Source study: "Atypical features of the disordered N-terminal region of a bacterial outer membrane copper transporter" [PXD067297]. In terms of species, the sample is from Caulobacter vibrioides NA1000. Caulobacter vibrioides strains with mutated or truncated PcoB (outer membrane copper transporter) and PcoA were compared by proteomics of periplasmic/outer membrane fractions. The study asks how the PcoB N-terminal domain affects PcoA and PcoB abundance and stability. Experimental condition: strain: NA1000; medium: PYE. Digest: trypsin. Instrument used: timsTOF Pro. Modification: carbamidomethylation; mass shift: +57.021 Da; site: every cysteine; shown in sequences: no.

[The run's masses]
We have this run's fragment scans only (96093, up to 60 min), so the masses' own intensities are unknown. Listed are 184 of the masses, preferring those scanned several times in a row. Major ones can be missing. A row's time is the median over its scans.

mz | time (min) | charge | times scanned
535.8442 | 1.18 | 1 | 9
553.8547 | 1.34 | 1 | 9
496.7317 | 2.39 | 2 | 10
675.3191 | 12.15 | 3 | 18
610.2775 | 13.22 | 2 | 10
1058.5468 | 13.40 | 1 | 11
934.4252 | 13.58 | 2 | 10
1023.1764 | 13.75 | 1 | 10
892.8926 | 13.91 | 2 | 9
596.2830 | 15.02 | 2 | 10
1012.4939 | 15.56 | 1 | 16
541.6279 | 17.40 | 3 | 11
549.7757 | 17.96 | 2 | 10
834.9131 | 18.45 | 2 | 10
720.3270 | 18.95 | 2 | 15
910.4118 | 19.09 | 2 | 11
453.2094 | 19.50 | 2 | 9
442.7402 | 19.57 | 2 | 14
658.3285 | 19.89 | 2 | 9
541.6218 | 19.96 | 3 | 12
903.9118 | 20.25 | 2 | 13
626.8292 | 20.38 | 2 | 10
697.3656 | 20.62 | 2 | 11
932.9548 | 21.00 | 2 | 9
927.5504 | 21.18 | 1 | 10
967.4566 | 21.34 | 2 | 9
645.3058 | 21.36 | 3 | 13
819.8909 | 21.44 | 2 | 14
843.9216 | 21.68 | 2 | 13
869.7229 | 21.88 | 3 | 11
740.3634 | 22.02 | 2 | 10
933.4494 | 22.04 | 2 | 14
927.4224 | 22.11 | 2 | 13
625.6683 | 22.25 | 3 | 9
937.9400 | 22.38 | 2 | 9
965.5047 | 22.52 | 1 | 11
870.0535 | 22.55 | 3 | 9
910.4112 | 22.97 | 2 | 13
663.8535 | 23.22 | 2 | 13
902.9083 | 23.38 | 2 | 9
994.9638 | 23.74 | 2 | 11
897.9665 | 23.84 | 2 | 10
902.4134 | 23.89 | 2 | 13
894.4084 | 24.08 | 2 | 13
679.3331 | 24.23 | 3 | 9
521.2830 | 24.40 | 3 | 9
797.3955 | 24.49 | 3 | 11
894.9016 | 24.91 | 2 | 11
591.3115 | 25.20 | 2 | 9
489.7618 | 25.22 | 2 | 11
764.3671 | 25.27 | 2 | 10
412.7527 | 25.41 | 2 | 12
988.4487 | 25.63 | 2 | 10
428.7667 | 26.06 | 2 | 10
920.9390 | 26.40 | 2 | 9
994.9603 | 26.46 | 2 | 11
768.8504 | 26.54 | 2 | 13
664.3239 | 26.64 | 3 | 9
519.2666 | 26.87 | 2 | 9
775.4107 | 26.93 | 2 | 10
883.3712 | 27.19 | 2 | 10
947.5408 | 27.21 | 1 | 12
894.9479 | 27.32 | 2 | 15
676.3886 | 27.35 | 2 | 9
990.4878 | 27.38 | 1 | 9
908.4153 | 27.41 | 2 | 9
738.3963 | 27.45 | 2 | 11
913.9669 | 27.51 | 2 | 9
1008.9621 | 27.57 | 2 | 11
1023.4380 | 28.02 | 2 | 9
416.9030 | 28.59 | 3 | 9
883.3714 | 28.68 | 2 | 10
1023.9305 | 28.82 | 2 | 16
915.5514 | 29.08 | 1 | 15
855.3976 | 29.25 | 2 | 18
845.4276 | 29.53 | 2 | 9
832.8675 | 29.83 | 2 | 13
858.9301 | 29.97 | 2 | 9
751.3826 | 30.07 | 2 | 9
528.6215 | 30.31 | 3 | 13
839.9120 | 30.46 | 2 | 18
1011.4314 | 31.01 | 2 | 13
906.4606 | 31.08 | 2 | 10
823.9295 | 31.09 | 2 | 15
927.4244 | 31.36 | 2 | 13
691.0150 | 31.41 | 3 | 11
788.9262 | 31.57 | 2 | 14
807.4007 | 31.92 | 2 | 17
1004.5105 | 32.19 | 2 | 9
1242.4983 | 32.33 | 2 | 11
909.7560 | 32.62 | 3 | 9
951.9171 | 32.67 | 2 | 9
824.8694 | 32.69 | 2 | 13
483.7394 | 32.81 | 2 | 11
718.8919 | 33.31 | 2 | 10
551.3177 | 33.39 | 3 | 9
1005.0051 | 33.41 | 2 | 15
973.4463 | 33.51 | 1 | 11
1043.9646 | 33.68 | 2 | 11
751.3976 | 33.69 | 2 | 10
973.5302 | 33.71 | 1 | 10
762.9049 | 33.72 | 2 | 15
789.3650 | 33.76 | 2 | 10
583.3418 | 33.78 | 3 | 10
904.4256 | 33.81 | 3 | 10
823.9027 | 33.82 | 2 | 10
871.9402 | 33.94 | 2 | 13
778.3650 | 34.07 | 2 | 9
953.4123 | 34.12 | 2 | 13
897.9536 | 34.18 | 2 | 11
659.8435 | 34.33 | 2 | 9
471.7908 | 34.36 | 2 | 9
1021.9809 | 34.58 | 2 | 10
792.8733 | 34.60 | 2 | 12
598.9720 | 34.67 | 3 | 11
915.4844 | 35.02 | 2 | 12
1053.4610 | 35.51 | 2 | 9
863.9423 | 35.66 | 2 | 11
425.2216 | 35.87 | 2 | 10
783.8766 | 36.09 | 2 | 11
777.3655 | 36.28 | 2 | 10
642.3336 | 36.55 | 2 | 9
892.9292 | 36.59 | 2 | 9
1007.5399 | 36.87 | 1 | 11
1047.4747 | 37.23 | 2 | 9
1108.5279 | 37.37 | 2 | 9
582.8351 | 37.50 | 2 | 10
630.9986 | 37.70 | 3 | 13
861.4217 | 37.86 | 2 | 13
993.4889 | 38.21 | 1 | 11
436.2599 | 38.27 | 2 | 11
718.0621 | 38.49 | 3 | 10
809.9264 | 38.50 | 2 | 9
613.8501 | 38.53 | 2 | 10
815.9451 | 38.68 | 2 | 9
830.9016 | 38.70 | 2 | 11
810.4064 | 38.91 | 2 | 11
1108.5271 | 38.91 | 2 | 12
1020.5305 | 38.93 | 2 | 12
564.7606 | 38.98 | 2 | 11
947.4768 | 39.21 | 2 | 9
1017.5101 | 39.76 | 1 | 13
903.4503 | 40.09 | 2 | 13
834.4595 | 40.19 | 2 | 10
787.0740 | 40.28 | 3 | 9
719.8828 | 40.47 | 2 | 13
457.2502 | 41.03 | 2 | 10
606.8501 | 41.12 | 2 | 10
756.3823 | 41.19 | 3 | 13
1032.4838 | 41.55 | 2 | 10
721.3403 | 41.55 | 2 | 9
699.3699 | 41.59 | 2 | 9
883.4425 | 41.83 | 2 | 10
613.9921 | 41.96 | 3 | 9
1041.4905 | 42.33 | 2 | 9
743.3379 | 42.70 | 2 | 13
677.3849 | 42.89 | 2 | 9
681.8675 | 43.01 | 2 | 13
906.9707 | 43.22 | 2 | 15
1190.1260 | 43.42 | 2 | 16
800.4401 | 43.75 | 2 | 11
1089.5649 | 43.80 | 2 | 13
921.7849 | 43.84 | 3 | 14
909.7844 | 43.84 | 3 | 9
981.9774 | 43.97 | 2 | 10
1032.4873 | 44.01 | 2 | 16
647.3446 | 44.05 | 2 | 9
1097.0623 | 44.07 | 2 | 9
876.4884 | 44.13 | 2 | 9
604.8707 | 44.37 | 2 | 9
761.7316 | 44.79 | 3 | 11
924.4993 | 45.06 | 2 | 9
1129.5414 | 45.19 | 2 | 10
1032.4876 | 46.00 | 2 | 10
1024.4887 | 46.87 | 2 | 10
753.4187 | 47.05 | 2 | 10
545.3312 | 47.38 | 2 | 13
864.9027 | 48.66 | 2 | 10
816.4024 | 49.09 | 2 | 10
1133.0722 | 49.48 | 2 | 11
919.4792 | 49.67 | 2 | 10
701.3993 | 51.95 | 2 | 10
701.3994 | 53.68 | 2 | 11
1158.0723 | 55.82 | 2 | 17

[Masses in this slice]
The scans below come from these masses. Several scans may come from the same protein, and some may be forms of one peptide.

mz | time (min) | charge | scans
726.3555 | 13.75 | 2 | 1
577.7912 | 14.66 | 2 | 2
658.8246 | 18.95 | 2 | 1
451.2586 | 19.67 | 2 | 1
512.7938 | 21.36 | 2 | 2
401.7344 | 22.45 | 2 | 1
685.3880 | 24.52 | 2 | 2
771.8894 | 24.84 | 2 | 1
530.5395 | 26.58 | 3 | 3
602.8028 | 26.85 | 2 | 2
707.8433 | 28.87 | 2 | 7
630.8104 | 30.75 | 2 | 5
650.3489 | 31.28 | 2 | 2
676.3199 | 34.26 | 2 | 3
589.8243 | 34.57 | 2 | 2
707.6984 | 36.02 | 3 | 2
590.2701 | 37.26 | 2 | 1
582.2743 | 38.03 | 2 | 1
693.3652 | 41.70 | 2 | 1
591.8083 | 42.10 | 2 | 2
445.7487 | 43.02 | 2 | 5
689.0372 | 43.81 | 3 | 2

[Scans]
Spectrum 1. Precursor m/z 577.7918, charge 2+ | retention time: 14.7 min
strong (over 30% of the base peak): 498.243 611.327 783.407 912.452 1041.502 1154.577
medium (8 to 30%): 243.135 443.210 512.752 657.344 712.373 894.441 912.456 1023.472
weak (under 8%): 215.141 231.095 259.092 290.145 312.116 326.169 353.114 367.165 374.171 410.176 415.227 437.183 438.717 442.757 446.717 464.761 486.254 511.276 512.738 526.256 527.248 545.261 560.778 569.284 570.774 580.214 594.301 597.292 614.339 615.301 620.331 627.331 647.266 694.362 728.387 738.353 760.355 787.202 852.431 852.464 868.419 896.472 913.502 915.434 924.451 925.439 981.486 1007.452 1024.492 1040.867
Peptide: IEEATLAHDR
How sure: high
Other contenders: -
Source protein: MarR-family transcriptional regulator (CCNA_02474, A0A0H3C962)
Peak labels:
a2: 215.141
b2: 243.135
internal EE: 259.092
y2: 290.145
y3-17: 410.176
b4: 443.210
y4: 498.243
y9-17^2: 512.738
b5-18: 526.256
precursor-17^2: 569.284
y5-17: 594.301
y5: 611.327
b6: 657.344
y6-18: 694.362
y6: 712.373
b7: 728.387
y7: 783.407
y8-18: 894.441
y8: 912.452
y9-18: 1023.472
y9: 1041.502
precursor: 1154.577

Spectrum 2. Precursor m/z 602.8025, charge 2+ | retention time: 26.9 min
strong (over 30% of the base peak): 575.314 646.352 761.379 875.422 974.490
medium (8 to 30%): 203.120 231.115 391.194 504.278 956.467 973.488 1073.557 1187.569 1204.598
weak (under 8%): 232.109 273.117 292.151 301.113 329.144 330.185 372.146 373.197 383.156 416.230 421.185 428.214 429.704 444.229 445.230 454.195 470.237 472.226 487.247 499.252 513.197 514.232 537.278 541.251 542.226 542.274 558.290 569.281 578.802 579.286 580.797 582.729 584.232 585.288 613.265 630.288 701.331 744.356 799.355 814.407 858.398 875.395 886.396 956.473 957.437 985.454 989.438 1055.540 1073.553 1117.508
Peptide: MVVNDAALTDR
How sure: high
Other contenders: -
Source protein: N-acyl-L-amino acid amidohydrolase (CCNA_02900, A0A0H3CBR1)
Peak labels:
a2: 203.120
b2: 231.115
y2-17: 273.117
internal NDA: 301.113
internal VND: 329.144
b3: 330.185
y3: 391.194
a4: 416.230
internal VVND: 428.214
y8-17^2: 429.704
b4: 444.229
y4-17: 487.247
y4: 504.278
y10^2: 537.278
b5-17: 542.226
y5-17: 558.290
y5: 575.314
b6-17: 613.265
b6: 630.288
y6: 646.352
b7: 701.331
y7-17: 744.356
y7: 761.379
b8: 814.407
y8-17: 858.398
y8: 875.422
y9-18: 956.473
y9: 974.490
y10-18: 1055.540
y10: 1073.557
precursor: 1204.598

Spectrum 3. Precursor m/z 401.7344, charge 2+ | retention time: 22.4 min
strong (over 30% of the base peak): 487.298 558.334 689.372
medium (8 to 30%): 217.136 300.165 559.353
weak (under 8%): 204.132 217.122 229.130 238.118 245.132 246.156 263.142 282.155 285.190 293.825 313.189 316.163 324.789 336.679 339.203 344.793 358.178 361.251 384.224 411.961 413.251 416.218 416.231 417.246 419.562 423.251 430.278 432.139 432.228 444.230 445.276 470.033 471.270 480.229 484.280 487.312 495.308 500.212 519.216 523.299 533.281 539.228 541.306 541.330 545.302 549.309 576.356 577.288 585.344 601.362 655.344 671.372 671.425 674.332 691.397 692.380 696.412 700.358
Peptide: IMAGLAAR
How sure: high
Other contenders: -
Source protein: MarR-family transcriptional regulator (CCNA_02474, A0A0H3C962)
Peak labels:
a2: 217.136
y2-17: 229.130
b2: 245.132
y2: 246.156
y3-17: 300.165
internal AGLA: 313.189
b3: 316.163
y7-17^2: 336.679
y4-17: 413.251
y4: 430.278
y5: 487.298
y6-17: 541.306
y6: 558.334
y7: 689.372

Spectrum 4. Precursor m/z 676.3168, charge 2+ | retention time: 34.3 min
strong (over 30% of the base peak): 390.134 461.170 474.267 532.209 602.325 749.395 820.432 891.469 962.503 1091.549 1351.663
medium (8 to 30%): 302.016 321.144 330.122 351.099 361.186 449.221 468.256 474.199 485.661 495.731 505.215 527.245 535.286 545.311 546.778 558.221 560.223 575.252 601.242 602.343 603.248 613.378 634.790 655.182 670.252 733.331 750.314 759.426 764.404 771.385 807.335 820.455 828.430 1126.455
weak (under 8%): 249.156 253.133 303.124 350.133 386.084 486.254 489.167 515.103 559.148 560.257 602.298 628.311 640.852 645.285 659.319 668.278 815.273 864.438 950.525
Peptide: MEEAAAFGALGER
How sure: high
Other contenders: -
Source protein: MarR-family transcriptional regulator (CCNA_02474, A0A0H3C962)
Peak labels:
y3: 361.186
b3: 390.134
b4: 461.170
y4: 474.267
b5: 532.209
a6: 575.252
y6: 602.325
b6: 603.248
y7: 749.395
b7: 750.314
b8: 807.335
y8: 820.432
y9: 891.469
y10: 962.503
y11: 1091.549

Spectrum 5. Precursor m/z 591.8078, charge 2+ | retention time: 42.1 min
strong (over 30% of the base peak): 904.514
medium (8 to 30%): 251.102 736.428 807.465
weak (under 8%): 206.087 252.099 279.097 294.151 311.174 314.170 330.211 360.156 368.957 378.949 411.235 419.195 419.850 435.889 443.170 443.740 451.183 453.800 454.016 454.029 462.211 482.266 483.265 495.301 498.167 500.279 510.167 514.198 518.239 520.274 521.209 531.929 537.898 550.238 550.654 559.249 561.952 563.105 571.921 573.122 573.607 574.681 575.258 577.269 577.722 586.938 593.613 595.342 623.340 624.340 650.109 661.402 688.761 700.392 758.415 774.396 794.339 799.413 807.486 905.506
Peptide: DYPALEALYK
How sure: fairly high
Other contenders: -
Source protein: N-acyl-L-amino acid amidohydrolase (CCNA_02900, A0A0H3CBR1)
Peak labels:
a2: 251.102
b2: 279.097
internal ALE: 314.170
internal PALEAL: 595.342
y5: 623.340
y6: 736.428
y7: 807.465
y8: 904.514

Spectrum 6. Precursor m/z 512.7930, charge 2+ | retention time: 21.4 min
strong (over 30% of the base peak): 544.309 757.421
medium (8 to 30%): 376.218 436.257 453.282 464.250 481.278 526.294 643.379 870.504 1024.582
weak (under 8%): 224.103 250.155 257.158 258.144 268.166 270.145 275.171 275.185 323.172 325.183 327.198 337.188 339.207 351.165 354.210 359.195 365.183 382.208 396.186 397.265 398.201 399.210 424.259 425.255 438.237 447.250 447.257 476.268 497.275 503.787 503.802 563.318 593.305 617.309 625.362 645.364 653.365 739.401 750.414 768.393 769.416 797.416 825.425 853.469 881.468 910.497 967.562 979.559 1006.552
Peptide: GPLNVPATQK
How sure: high
Other contenders: -
Source protein: N-acyl-L-amino acid amidohydrolase (CCNA_02900, A0A0H3CBR1)
Peak labels:
b3-18: 250.155
y2-17: 258.144
b3: 268.166
internal PAT: 270.145
y2: 275.171
y3-17: 359.195
b4-17: 365.183
y3: 376.218
b4: 382.208
internal PATQ: 398.201
internal PLNV: 424.259
y4: 447.257
a5: 453.282
b5-17: 464.250
b5: 481.278
precursor-18^2: 503.787
y5-18: 526.294
y5: 544.309
y6-18: 625.362
y6: 643.379
b8: 750.414
y7: 757.421
y8: 870.504
y9: 967.562
precursor: 1024.582

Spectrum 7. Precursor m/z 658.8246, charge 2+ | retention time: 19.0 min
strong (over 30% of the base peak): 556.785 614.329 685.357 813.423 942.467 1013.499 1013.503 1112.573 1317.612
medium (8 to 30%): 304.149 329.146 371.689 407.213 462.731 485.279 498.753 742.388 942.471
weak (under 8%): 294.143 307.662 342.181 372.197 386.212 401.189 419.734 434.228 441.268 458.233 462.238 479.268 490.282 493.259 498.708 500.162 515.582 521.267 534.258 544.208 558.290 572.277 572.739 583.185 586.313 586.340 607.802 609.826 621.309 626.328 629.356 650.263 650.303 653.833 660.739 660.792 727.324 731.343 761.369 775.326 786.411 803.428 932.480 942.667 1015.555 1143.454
Peptide: RGATVEAGAEAVEG
How sure: high
Other contenders: -
Source protein: MarR-family transcriptional regulator (CCNA_02474, A0A0H3C962)
Peak labels:
y3: 304.149
internal EAGA: 329.146
b8^2: 371.689
b4: 386.212
b9^2: 407.213
b10-18^2: 462.731
b5: 485.279
b12^2: 556.785
b6: 614.329
b13^2: 621.309
precursor-17^2: 650.303
b7: 685.357
b8: 742.388
b9: 813.423
b10: 942.467
b11: 1013.503
b12: 1112.573

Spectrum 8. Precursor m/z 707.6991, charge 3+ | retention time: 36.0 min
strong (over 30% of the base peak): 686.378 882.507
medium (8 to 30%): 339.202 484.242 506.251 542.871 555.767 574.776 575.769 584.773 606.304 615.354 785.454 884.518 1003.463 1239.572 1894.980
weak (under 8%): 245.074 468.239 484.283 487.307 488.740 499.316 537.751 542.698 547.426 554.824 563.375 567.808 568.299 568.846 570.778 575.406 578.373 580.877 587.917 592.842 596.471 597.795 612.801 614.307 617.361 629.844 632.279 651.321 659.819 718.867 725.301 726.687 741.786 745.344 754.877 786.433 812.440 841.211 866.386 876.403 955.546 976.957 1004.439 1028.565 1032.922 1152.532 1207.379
Peptide: EPPVNHSPYFAPVAEPTIR
How sure: fairly high
Other contenders: -
Source protein: N-acyl-L-amino acid amidohydrolase (CCNA_02900, A0A0H3CBR1)
Peak labels:
internal APVA: 339.202
b10-18^2: 575.769
b10^2: 584.773
y5: 615.354
b12-18^2: 659.819
y6: 686.378
b14-17^2: 745.344
y7: 785.454
y8: 882.507
b9-18: 1003.463
b9-17: 1004.439
b11: 1239.572
y17: 1894.980

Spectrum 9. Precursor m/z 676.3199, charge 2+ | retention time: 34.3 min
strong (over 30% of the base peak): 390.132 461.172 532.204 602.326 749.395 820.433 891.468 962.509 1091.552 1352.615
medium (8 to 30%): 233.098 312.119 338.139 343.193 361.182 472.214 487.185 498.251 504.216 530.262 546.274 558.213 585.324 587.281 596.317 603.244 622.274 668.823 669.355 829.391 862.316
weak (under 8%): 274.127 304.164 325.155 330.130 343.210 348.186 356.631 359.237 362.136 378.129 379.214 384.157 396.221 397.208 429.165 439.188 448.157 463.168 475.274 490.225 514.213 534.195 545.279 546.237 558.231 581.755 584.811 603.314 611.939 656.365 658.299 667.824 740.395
Same precursor as scan 4 and at about the same time. The peaks in common include scan 4's b6, y3, y6, y7, y8, y9, y10 and y11.
Peptide: MEEAAAFGALGER
How sure: high
Other contenders: -
Source protein: MarR-family transcriptional regulator (CCNA_02474, A0A0H3C962)
Peak labels:
a2: 233.098
y2: 304.164
internal EEA-18: 312.119
internal EEA: 330.130
y3: 361.182
a3: 362.136
b3: 390.132
b4: 461.172
a5: 504.216
b5: 532.204
y11^2: 546.274
y6: 602.326
b6: 603.244
y7: 749.395
y8: 820.433
y9: 891.468
y10: 962.509
y11: 1091.552

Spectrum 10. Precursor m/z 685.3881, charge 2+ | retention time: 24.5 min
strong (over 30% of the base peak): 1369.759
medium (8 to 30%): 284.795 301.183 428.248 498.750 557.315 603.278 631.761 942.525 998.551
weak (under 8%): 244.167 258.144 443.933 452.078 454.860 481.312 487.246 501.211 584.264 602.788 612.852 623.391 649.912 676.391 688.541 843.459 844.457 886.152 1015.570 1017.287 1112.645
Peptide: TGVVAVLKN[Deamidated]GEGPK
How sure: fairly high
Other contenders: -
Source protein: N-acyl-L-amino acid amidohydrolase (CCNA_02900, A0A0H3CBR1)
Peak labels:
y2: 244.167
b3: 258.144
y3: 301.183
b5: 428.248
y5: 487.246
y6-18: 584.264
precursor-18^2: 676.391
y8: 843.459
y9: 942.525
y11: 1112.645
precursor: 1369.759

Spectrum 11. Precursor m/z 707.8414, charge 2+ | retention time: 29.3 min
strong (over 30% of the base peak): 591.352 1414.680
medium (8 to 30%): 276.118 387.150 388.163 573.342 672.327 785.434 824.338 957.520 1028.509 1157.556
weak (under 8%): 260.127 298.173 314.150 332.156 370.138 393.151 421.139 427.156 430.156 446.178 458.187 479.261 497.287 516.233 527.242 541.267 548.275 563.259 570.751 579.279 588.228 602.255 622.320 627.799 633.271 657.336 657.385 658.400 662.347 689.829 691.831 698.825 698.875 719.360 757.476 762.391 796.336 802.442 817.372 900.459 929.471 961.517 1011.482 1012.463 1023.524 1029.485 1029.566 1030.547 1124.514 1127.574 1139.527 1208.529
Peptide: AWEQDGHPFSIK
How sure: high
Other contenders: -
Source protein: STAS domain protein (CCNA_00440, A0A0H3C3R0)
Peak labels:
internal EQDG: 430.156
y5-18: 573.342
y10^2: 579.279
y5: 591.352
y11^2: 672.327
precursor-18^2: 698.825
y7: 785.434
a7: 796.336
b7: 824.338
y8: 900.459
y9-17: 1011.482
y9: 1028.509
y10-18: 1139.527
y10: 1157.556
precursor: 1414.680

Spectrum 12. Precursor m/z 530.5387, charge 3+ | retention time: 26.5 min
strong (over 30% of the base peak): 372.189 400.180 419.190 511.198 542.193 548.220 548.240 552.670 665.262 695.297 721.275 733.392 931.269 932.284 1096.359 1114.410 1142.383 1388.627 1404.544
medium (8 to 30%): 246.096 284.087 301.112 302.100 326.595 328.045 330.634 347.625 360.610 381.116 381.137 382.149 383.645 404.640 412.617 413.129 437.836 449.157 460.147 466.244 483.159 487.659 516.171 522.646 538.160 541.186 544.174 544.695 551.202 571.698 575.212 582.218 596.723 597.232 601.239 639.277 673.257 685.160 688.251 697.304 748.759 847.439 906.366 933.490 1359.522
Peptide: no reliable match

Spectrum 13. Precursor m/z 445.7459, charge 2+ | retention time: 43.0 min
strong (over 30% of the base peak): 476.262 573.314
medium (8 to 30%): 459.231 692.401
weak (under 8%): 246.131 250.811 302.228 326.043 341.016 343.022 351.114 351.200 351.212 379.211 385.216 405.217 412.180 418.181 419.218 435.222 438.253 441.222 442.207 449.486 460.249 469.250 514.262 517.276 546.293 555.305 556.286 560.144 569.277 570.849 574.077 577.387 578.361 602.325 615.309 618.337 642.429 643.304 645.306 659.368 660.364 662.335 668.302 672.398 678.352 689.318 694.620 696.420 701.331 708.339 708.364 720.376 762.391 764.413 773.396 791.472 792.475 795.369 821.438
Peptide: GLFPPFGR
How sure: high
Other contenders: -
Source protein: DUF1353 domain-containing protein (CCNA_00582, A0A0H3C5T5)
Peak labels:
y3: 379.211
y4-17: 459.231
y4: 476.262
y5-17: 556.286
y5: 573.314
b6: 659.368
y6: 720.376

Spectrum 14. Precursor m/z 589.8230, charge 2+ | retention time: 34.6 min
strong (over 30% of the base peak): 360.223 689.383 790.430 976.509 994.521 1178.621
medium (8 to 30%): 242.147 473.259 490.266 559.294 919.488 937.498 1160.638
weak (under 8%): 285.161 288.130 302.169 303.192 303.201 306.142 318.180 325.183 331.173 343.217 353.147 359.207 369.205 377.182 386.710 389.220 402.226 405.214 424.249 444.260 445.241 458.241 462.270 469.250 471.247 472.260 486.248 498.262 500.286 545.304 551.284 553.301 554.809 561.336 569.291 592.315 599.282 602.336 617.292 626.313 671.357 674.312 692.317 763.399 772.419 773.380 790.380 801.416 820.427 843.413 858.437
Peptide: ALGFTVTEGVGK
How sure: high
Other contenders: -
Source protein: N-acyl-L-amino acid amidohydrolase (CCNA_02900, A0A0H3CBR1)
Peak labels:
b3: 242.147
internal TVT: 302.169
y3: 303.201
internal LGF: 318.180
y4: 360.223
y8-18^2: 386.710
b4: 389.220
internal GFTV: 405.214
a5: 462.270
y9^2: 469.250
b5-18: 472.260
b5: 490.266
y11-18^2: 545.304
y7: 689.383
y8-18: 772.419
y8: 790.430
b8-18: 801.416
b9-18: 858.437
y9-18: 919.488
y9: 937.498
y10-18: 976.509
y10: 994.521

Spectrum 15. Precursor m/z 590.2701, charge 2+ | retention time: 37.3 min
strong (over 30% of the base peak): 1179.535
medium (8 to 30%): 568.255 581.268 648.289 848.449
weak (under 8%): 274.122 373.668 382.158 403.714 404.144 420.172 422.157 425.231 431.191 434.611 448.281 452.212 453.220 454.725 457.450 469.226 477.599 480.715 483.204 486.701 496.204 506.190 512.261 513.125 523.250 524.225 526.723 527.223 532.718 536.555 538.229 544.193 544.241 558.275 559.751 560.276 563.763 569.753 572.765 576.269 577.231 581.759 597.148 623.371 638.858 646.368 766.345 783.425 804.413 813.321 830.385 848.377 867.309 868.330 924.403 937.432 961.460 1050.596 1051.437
Peptide: AM[Oxidation]LDDGLWDK
How sure: low
Other contenders: -
Source protein: N-acyl-L-amino acid amidohydrolase (CCNA_02900, A0A0H3CBR1), if the peptide is right
Peak labels:
y3-17: 431.191
precursor-64^2: 558.275
precursor-18^2: 581.268
precursor-17^2: 581.759
y7: 848.377
y8: 961.460
precursor: 1179.535

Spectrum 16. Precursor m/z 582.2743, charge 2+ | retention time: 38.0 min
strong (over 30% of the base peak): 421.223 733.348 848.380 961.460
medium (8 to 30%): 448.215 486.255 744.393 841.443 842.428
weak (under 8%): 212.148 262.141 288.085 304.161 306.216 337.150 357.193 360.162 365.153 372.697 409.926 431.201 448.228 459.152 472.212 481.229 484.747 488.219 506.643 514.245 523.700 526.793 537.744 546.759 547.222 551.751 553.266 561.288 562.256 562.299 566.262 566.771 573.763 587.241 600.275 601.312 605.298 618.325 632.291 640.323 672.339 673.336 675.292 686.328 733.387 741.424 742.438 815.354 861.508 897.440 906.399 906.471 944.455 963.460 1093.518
Peptide: AMLDDGLWDK
How sure: high
Other contenders: -
Source protein: N-acyl-L-amino acid amidohydrolase (CCNA_02900, A0A0H3CBR1)
Peak labels:
y2: 262.141
internal DDG: 288.085
internal GLW: 357.193
internal MLD: 360.162
b4: 431.201
y3: 448.215
y8^2: 481.229
y9-18^2: 537.744
y9^2: 546.759
precursor-17^2: 573.763
y5: 618.325
y6: 733.348
y7: 848.380
y8: 961.460

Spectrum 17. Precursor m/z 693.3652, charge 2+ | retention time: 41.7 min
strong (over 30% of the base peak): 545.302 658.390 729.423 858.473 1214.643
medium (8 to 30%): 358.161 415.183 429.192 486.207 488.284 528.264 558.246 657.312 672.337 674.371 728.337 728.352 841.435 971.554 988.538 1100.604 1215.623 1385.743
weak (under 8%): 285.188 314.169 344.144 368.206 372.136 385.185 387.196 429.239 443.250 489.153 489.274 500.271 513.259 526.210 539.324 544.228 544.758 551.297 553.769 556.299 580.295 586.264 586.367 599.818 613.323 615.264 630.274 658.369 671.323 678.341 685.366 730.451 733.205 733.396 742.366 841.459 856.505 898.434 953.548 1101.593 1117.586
Peptide: AVDELEALGAIER
How sure: high
Other contenders: -
Source protein: MarR-family transcriptional regulator (CCNA_02474, A0A0H3C962)
Peak labels:
internal VDE: 344.144
internal DEL: 358.161
b4: 415.183
y4: 488.284
a5: 500.271
b5: 528.264
y5: 545.302
b6: 657.312
y6: 658.390
b7: 728.352
y7: 729.423
b8: 841.435
y8: 858.473
y9-18: 953.548
y9: 971.554
y10: 1100.604
y11: 1215.623

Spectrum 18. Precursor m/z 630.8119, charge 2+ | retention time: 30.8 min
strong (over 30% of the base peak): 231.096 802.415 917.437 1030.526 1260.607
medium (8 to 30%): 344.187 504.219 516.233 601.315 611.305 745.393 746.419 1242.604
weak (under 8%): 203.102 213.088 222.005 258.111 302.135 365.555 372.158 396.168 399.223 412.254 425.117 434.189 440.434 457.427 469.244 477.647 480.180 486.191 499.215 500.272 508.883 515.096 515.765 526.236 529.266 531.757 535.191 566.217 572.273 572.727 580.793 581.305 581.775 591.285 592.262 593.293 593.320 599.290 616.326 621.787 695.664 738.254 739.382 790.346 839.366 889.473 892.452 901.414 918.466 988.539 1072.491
Peptide: TELDGLPMQEK
How sure: fairly high
Other contenders: -
Source protein: N-acyl-L-amino acid amidohydrolase (CCNA_02900, A0A0H3CBR1)
Peak labels:
a2: 203.102
b2-18: 213.088
b2: 231.096
internal QE: 258.111
b3: 344.187
internal LDGL: 399.223
y9^2: 515.765
b5: 516.233
b6-18: 611.305
y6: 745.393
y7: 802.415
y8: 917.437
y9: 1030.526

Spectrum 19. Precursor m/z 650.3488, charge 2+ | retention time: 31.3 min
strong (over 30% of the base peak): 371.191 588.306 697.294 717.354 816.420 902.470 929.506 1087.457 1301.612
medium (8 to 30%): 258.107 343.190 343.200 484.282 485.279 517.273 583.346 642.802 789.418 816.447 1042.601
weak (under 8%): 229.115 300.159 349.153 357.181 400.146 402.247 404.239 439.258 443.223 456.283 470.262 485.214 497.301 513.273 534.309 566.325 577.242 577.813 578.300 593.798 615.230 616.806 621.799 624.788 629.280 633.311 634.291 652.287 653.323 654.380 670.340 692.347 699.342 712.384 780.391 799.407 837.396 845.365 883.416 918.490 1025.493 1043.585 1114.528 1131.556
Peptide: GAEIIVEADQVR
How sure: high
Other contenders: -
Source protein: STAS domain protein (CCNA_00440, A0A0H3C3R0)
Peak labels:
b3: 258.107
a4: 343.200
b4: 371.191
y3: 402.247
a5: 456.283
b5: 484.282
y4: 517.273
y10-17^2: 577.813
b6: 583.346
y5: 588.306
y6-18: 699.342
b7: 712.384
y6: 717.354
y7-17: 799.407
y7: 816.420
y8: 929.506
y9: 1042.601

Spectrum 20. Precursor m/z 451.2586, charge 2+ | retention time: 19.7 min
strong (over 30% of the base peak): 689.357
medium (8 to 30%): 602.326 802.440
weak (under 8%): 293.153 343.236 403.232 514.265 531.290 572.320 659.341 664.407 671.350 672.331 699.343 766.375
Peptide: VISAQLDR
How sure: high
Other contenders: -
Source protein: N-acyl-L-amino acid amidohydrolase (CCNA_02900, A0A0H3CBR1)
Peak labels:
y5-17^2: 293.153
y3: 403.232
y4-17: 514.265
y4: 531.290
y5: 602.326
y6-18: 671.350
y6-17: 672.331
y6: 689.357
y7: 802.440

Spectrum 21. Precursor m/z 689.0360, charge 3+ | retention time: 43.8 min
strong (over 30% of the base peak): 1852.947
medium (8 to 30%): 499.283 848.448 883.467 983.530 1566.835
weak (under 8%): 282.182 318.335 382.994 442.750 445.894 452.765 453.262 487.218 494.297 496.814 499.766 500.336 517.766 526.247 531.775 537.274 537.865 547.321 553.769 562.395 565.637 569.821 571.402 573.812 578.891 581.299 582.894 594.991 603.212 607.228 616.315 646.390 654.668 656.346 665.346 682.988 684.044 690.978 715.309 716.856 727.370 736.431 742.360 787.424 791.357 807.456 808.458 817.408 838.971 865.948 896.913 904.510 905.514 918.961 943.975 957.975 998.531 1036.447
Relative to scan 5, the neutral mass is about 882.49 Da heavier. Shared peaks include that scan's y6, y7 and y8.
Peptide: VISAQLDRDYPALEALYK
How sure: high
Other contenders: -
Source protein: N-acyl-L-amino acid amidohydrolase (CCNA_02900, A0A0H3CBR1)
Peak labels:
b3-18: 282.182
y8^2: 452.765
y4: 494.297
b5: 499.283
b9^2: 499.766
b10^2: 581.299
b12-18^2: 656.346
b12^2: 665.346
y12^2: 727.370
y6: 736.431
y7: 807.456
y15^2: 883.467
y8: 904.510
y17^2: 983.530
b9: 998.531
y13: 1566.835
y16: 1852.947

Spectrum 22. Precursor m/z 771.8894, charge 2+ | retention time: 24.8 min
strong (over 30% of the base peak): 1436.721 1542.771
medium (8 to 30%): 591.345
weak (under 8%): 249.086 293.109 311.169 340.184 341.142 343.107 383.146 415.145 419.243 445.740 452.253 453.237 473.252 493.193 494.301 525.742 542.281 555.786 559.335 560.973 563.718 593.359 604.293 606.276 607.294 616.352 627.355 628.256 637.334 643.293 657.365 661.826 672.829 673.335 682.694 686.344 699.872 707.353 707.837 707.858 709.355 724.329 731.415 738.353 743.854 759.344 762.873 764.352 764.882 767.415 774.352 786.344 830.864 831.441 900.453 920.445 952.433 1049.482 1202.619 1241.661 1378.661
Relative to scan 11, this peptide measures about 128.10 Da heavier. The peaks in common include that scan's y5 and y8. Shifted by that mass: scan 11's b7 to 952.433 (b8 here).
Peptide: KAWEQDGHPFSIK
How sure: fairly high
Other contenders: -
Source protein: STAS domain protein (CCNA_00440, A0A0H3C3R0)
Peak labels:
y4: 494.301
y5: 591.345
y12^2: 707.837
precursor-18^2: 762.873
y7-18: 767.415
y8: 900.453
b8: 952.433
b9: 1049.482
b12-18: 1378.661
precursor: 1542.771

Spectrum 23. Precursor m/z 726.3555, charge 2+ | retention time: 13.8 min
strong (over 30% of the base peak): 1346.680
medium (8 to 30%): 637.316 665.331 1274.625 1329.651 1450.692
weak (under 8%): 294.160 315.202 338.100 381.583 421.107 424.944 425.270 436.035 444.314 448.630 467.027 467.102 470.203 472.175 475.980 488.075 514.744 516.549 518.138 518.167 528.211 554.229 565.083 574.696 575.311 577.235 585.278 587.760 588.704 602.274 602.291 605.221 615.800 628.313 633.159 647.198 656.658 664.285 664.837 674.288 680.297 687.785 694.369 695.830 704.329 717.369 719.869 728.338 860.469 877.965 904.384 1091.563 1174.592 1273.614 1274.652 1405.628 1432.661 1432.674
Peptide: no peptide assigned

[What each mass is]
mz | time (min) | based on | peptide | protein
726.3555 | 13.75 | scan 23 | unassigned | -
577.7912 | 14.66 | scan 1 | IEEATLAHDR | MarR-family transcriptional regulator (A0A0H3C962)
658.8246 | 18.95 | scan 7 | RGATVEAGAEAVEG | MarR-family transcriptional regulator (A0A0H3C962)
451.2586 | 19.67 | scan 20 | VISAQLDR | N-acyl-L-amino acid amidohydrolase (A0A0H3CBR1)
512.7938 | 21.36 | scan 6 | GPLNVPATQK | N-acyl-L-amino acid amidohydrolase (A0A0H3CBR1)
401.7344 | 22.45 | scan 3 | IMAGLAAR | MarR-family transcriptional regulator (A0A0H3C962)
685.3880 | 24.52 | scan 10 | TGVVAVLKN[Deamidated]GEGPK | N-acyl-L-amino acid amidohydrolase (A0A0H3CBR1)
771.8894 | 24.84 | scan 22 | KAWEQDGHPFSIK | STAS domain protein (A0A0H3C3R0)
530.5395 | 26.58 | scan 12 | unassigned | -
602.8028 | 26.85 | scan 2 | MVVNDAALTDR | N-acyl-L-amino acid amidohydrolase (A0A0H3CBR1)
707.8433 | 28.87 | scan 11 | AWEQDGHPFSIK | STAS domain protein (A0A0H3C3R0)
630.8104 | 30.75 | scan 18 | TELDGLPMQEK | N-acyl-L-amino acid amidohydrolase (A0A0H3CBR1)
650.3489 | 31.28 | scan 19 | GAEIIVEADQVR | STAS domain protein (A0A0H3C3R0)
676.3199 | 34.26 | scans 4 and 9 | MEEAAAFGALGER | MarR-family transcriptional regulator (A0A0H3C962)
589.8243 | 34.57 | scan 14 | ALGFTVTEGVGK | N-acyl-L-amino acid amidohydrolase (A0A0H3CBR1)
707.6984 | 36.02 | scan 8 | EPPVNHSPYFAPVAEPTIR | N-acyl-L-amino acid amidohydrolase (A0A0H3CBR1)
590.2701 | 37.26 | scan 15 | AM[Oxidation]LDDGLWDK (uncertain) | N-acyl-L-amino acid amidohydrolase (A0A0H3CBR1), if the peptide is right
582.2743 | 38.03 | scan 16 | AMLDDGLWDK | N-acyl-L-amino acid amidohydrolase (A0A0H3CBR1)
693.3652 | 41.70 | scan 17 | AVDELEALGAIER | MarR-family transcriptional regulator (A0A0H3C962)
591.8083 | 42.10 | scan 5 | DYPALEALYK | N-acyl-L-amino acid amidohydrolase (A0A0H3CBR1)
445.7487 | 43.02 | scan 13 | GLFPPFGR | DUF1353 domain-containing protein (A0A0H3C5T5)
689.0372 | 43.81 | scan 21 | VISAQLDRDYPALEALYK | N-acyl-L-amino acid amidohydrolase (A0A0H3CBR1)

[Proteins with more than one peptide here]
- Scans 1, 3, 4, 7, 9 and 17: 5 peptides of MarR-family transcriptional regulator (CCNA_02474, A0A0H3C962). These scans cover residues 4-16, 28-35, 77-89, 113-122 and 145-158 of its 158 residues.
- Scans 2, 5, 6, 8, 10, 14, 16, 18, 20 and 21: 10 peptides of N-acyl-L-amino acid amidohydrolase (CCNA_02900, A0A0H3CBR1). These scans cover residues 21-48, 73-98, 103-113, 180-189, 336-346 and 404-422 of its 437 residues. Scan 15 may belong here too.
- Scans 11, 19 and 22: 3 peptides of STAS domain protein (CCNA_00440, A0A0H3C3R0). These scans cover residues 28-39 and 54-66 of its 95 residues.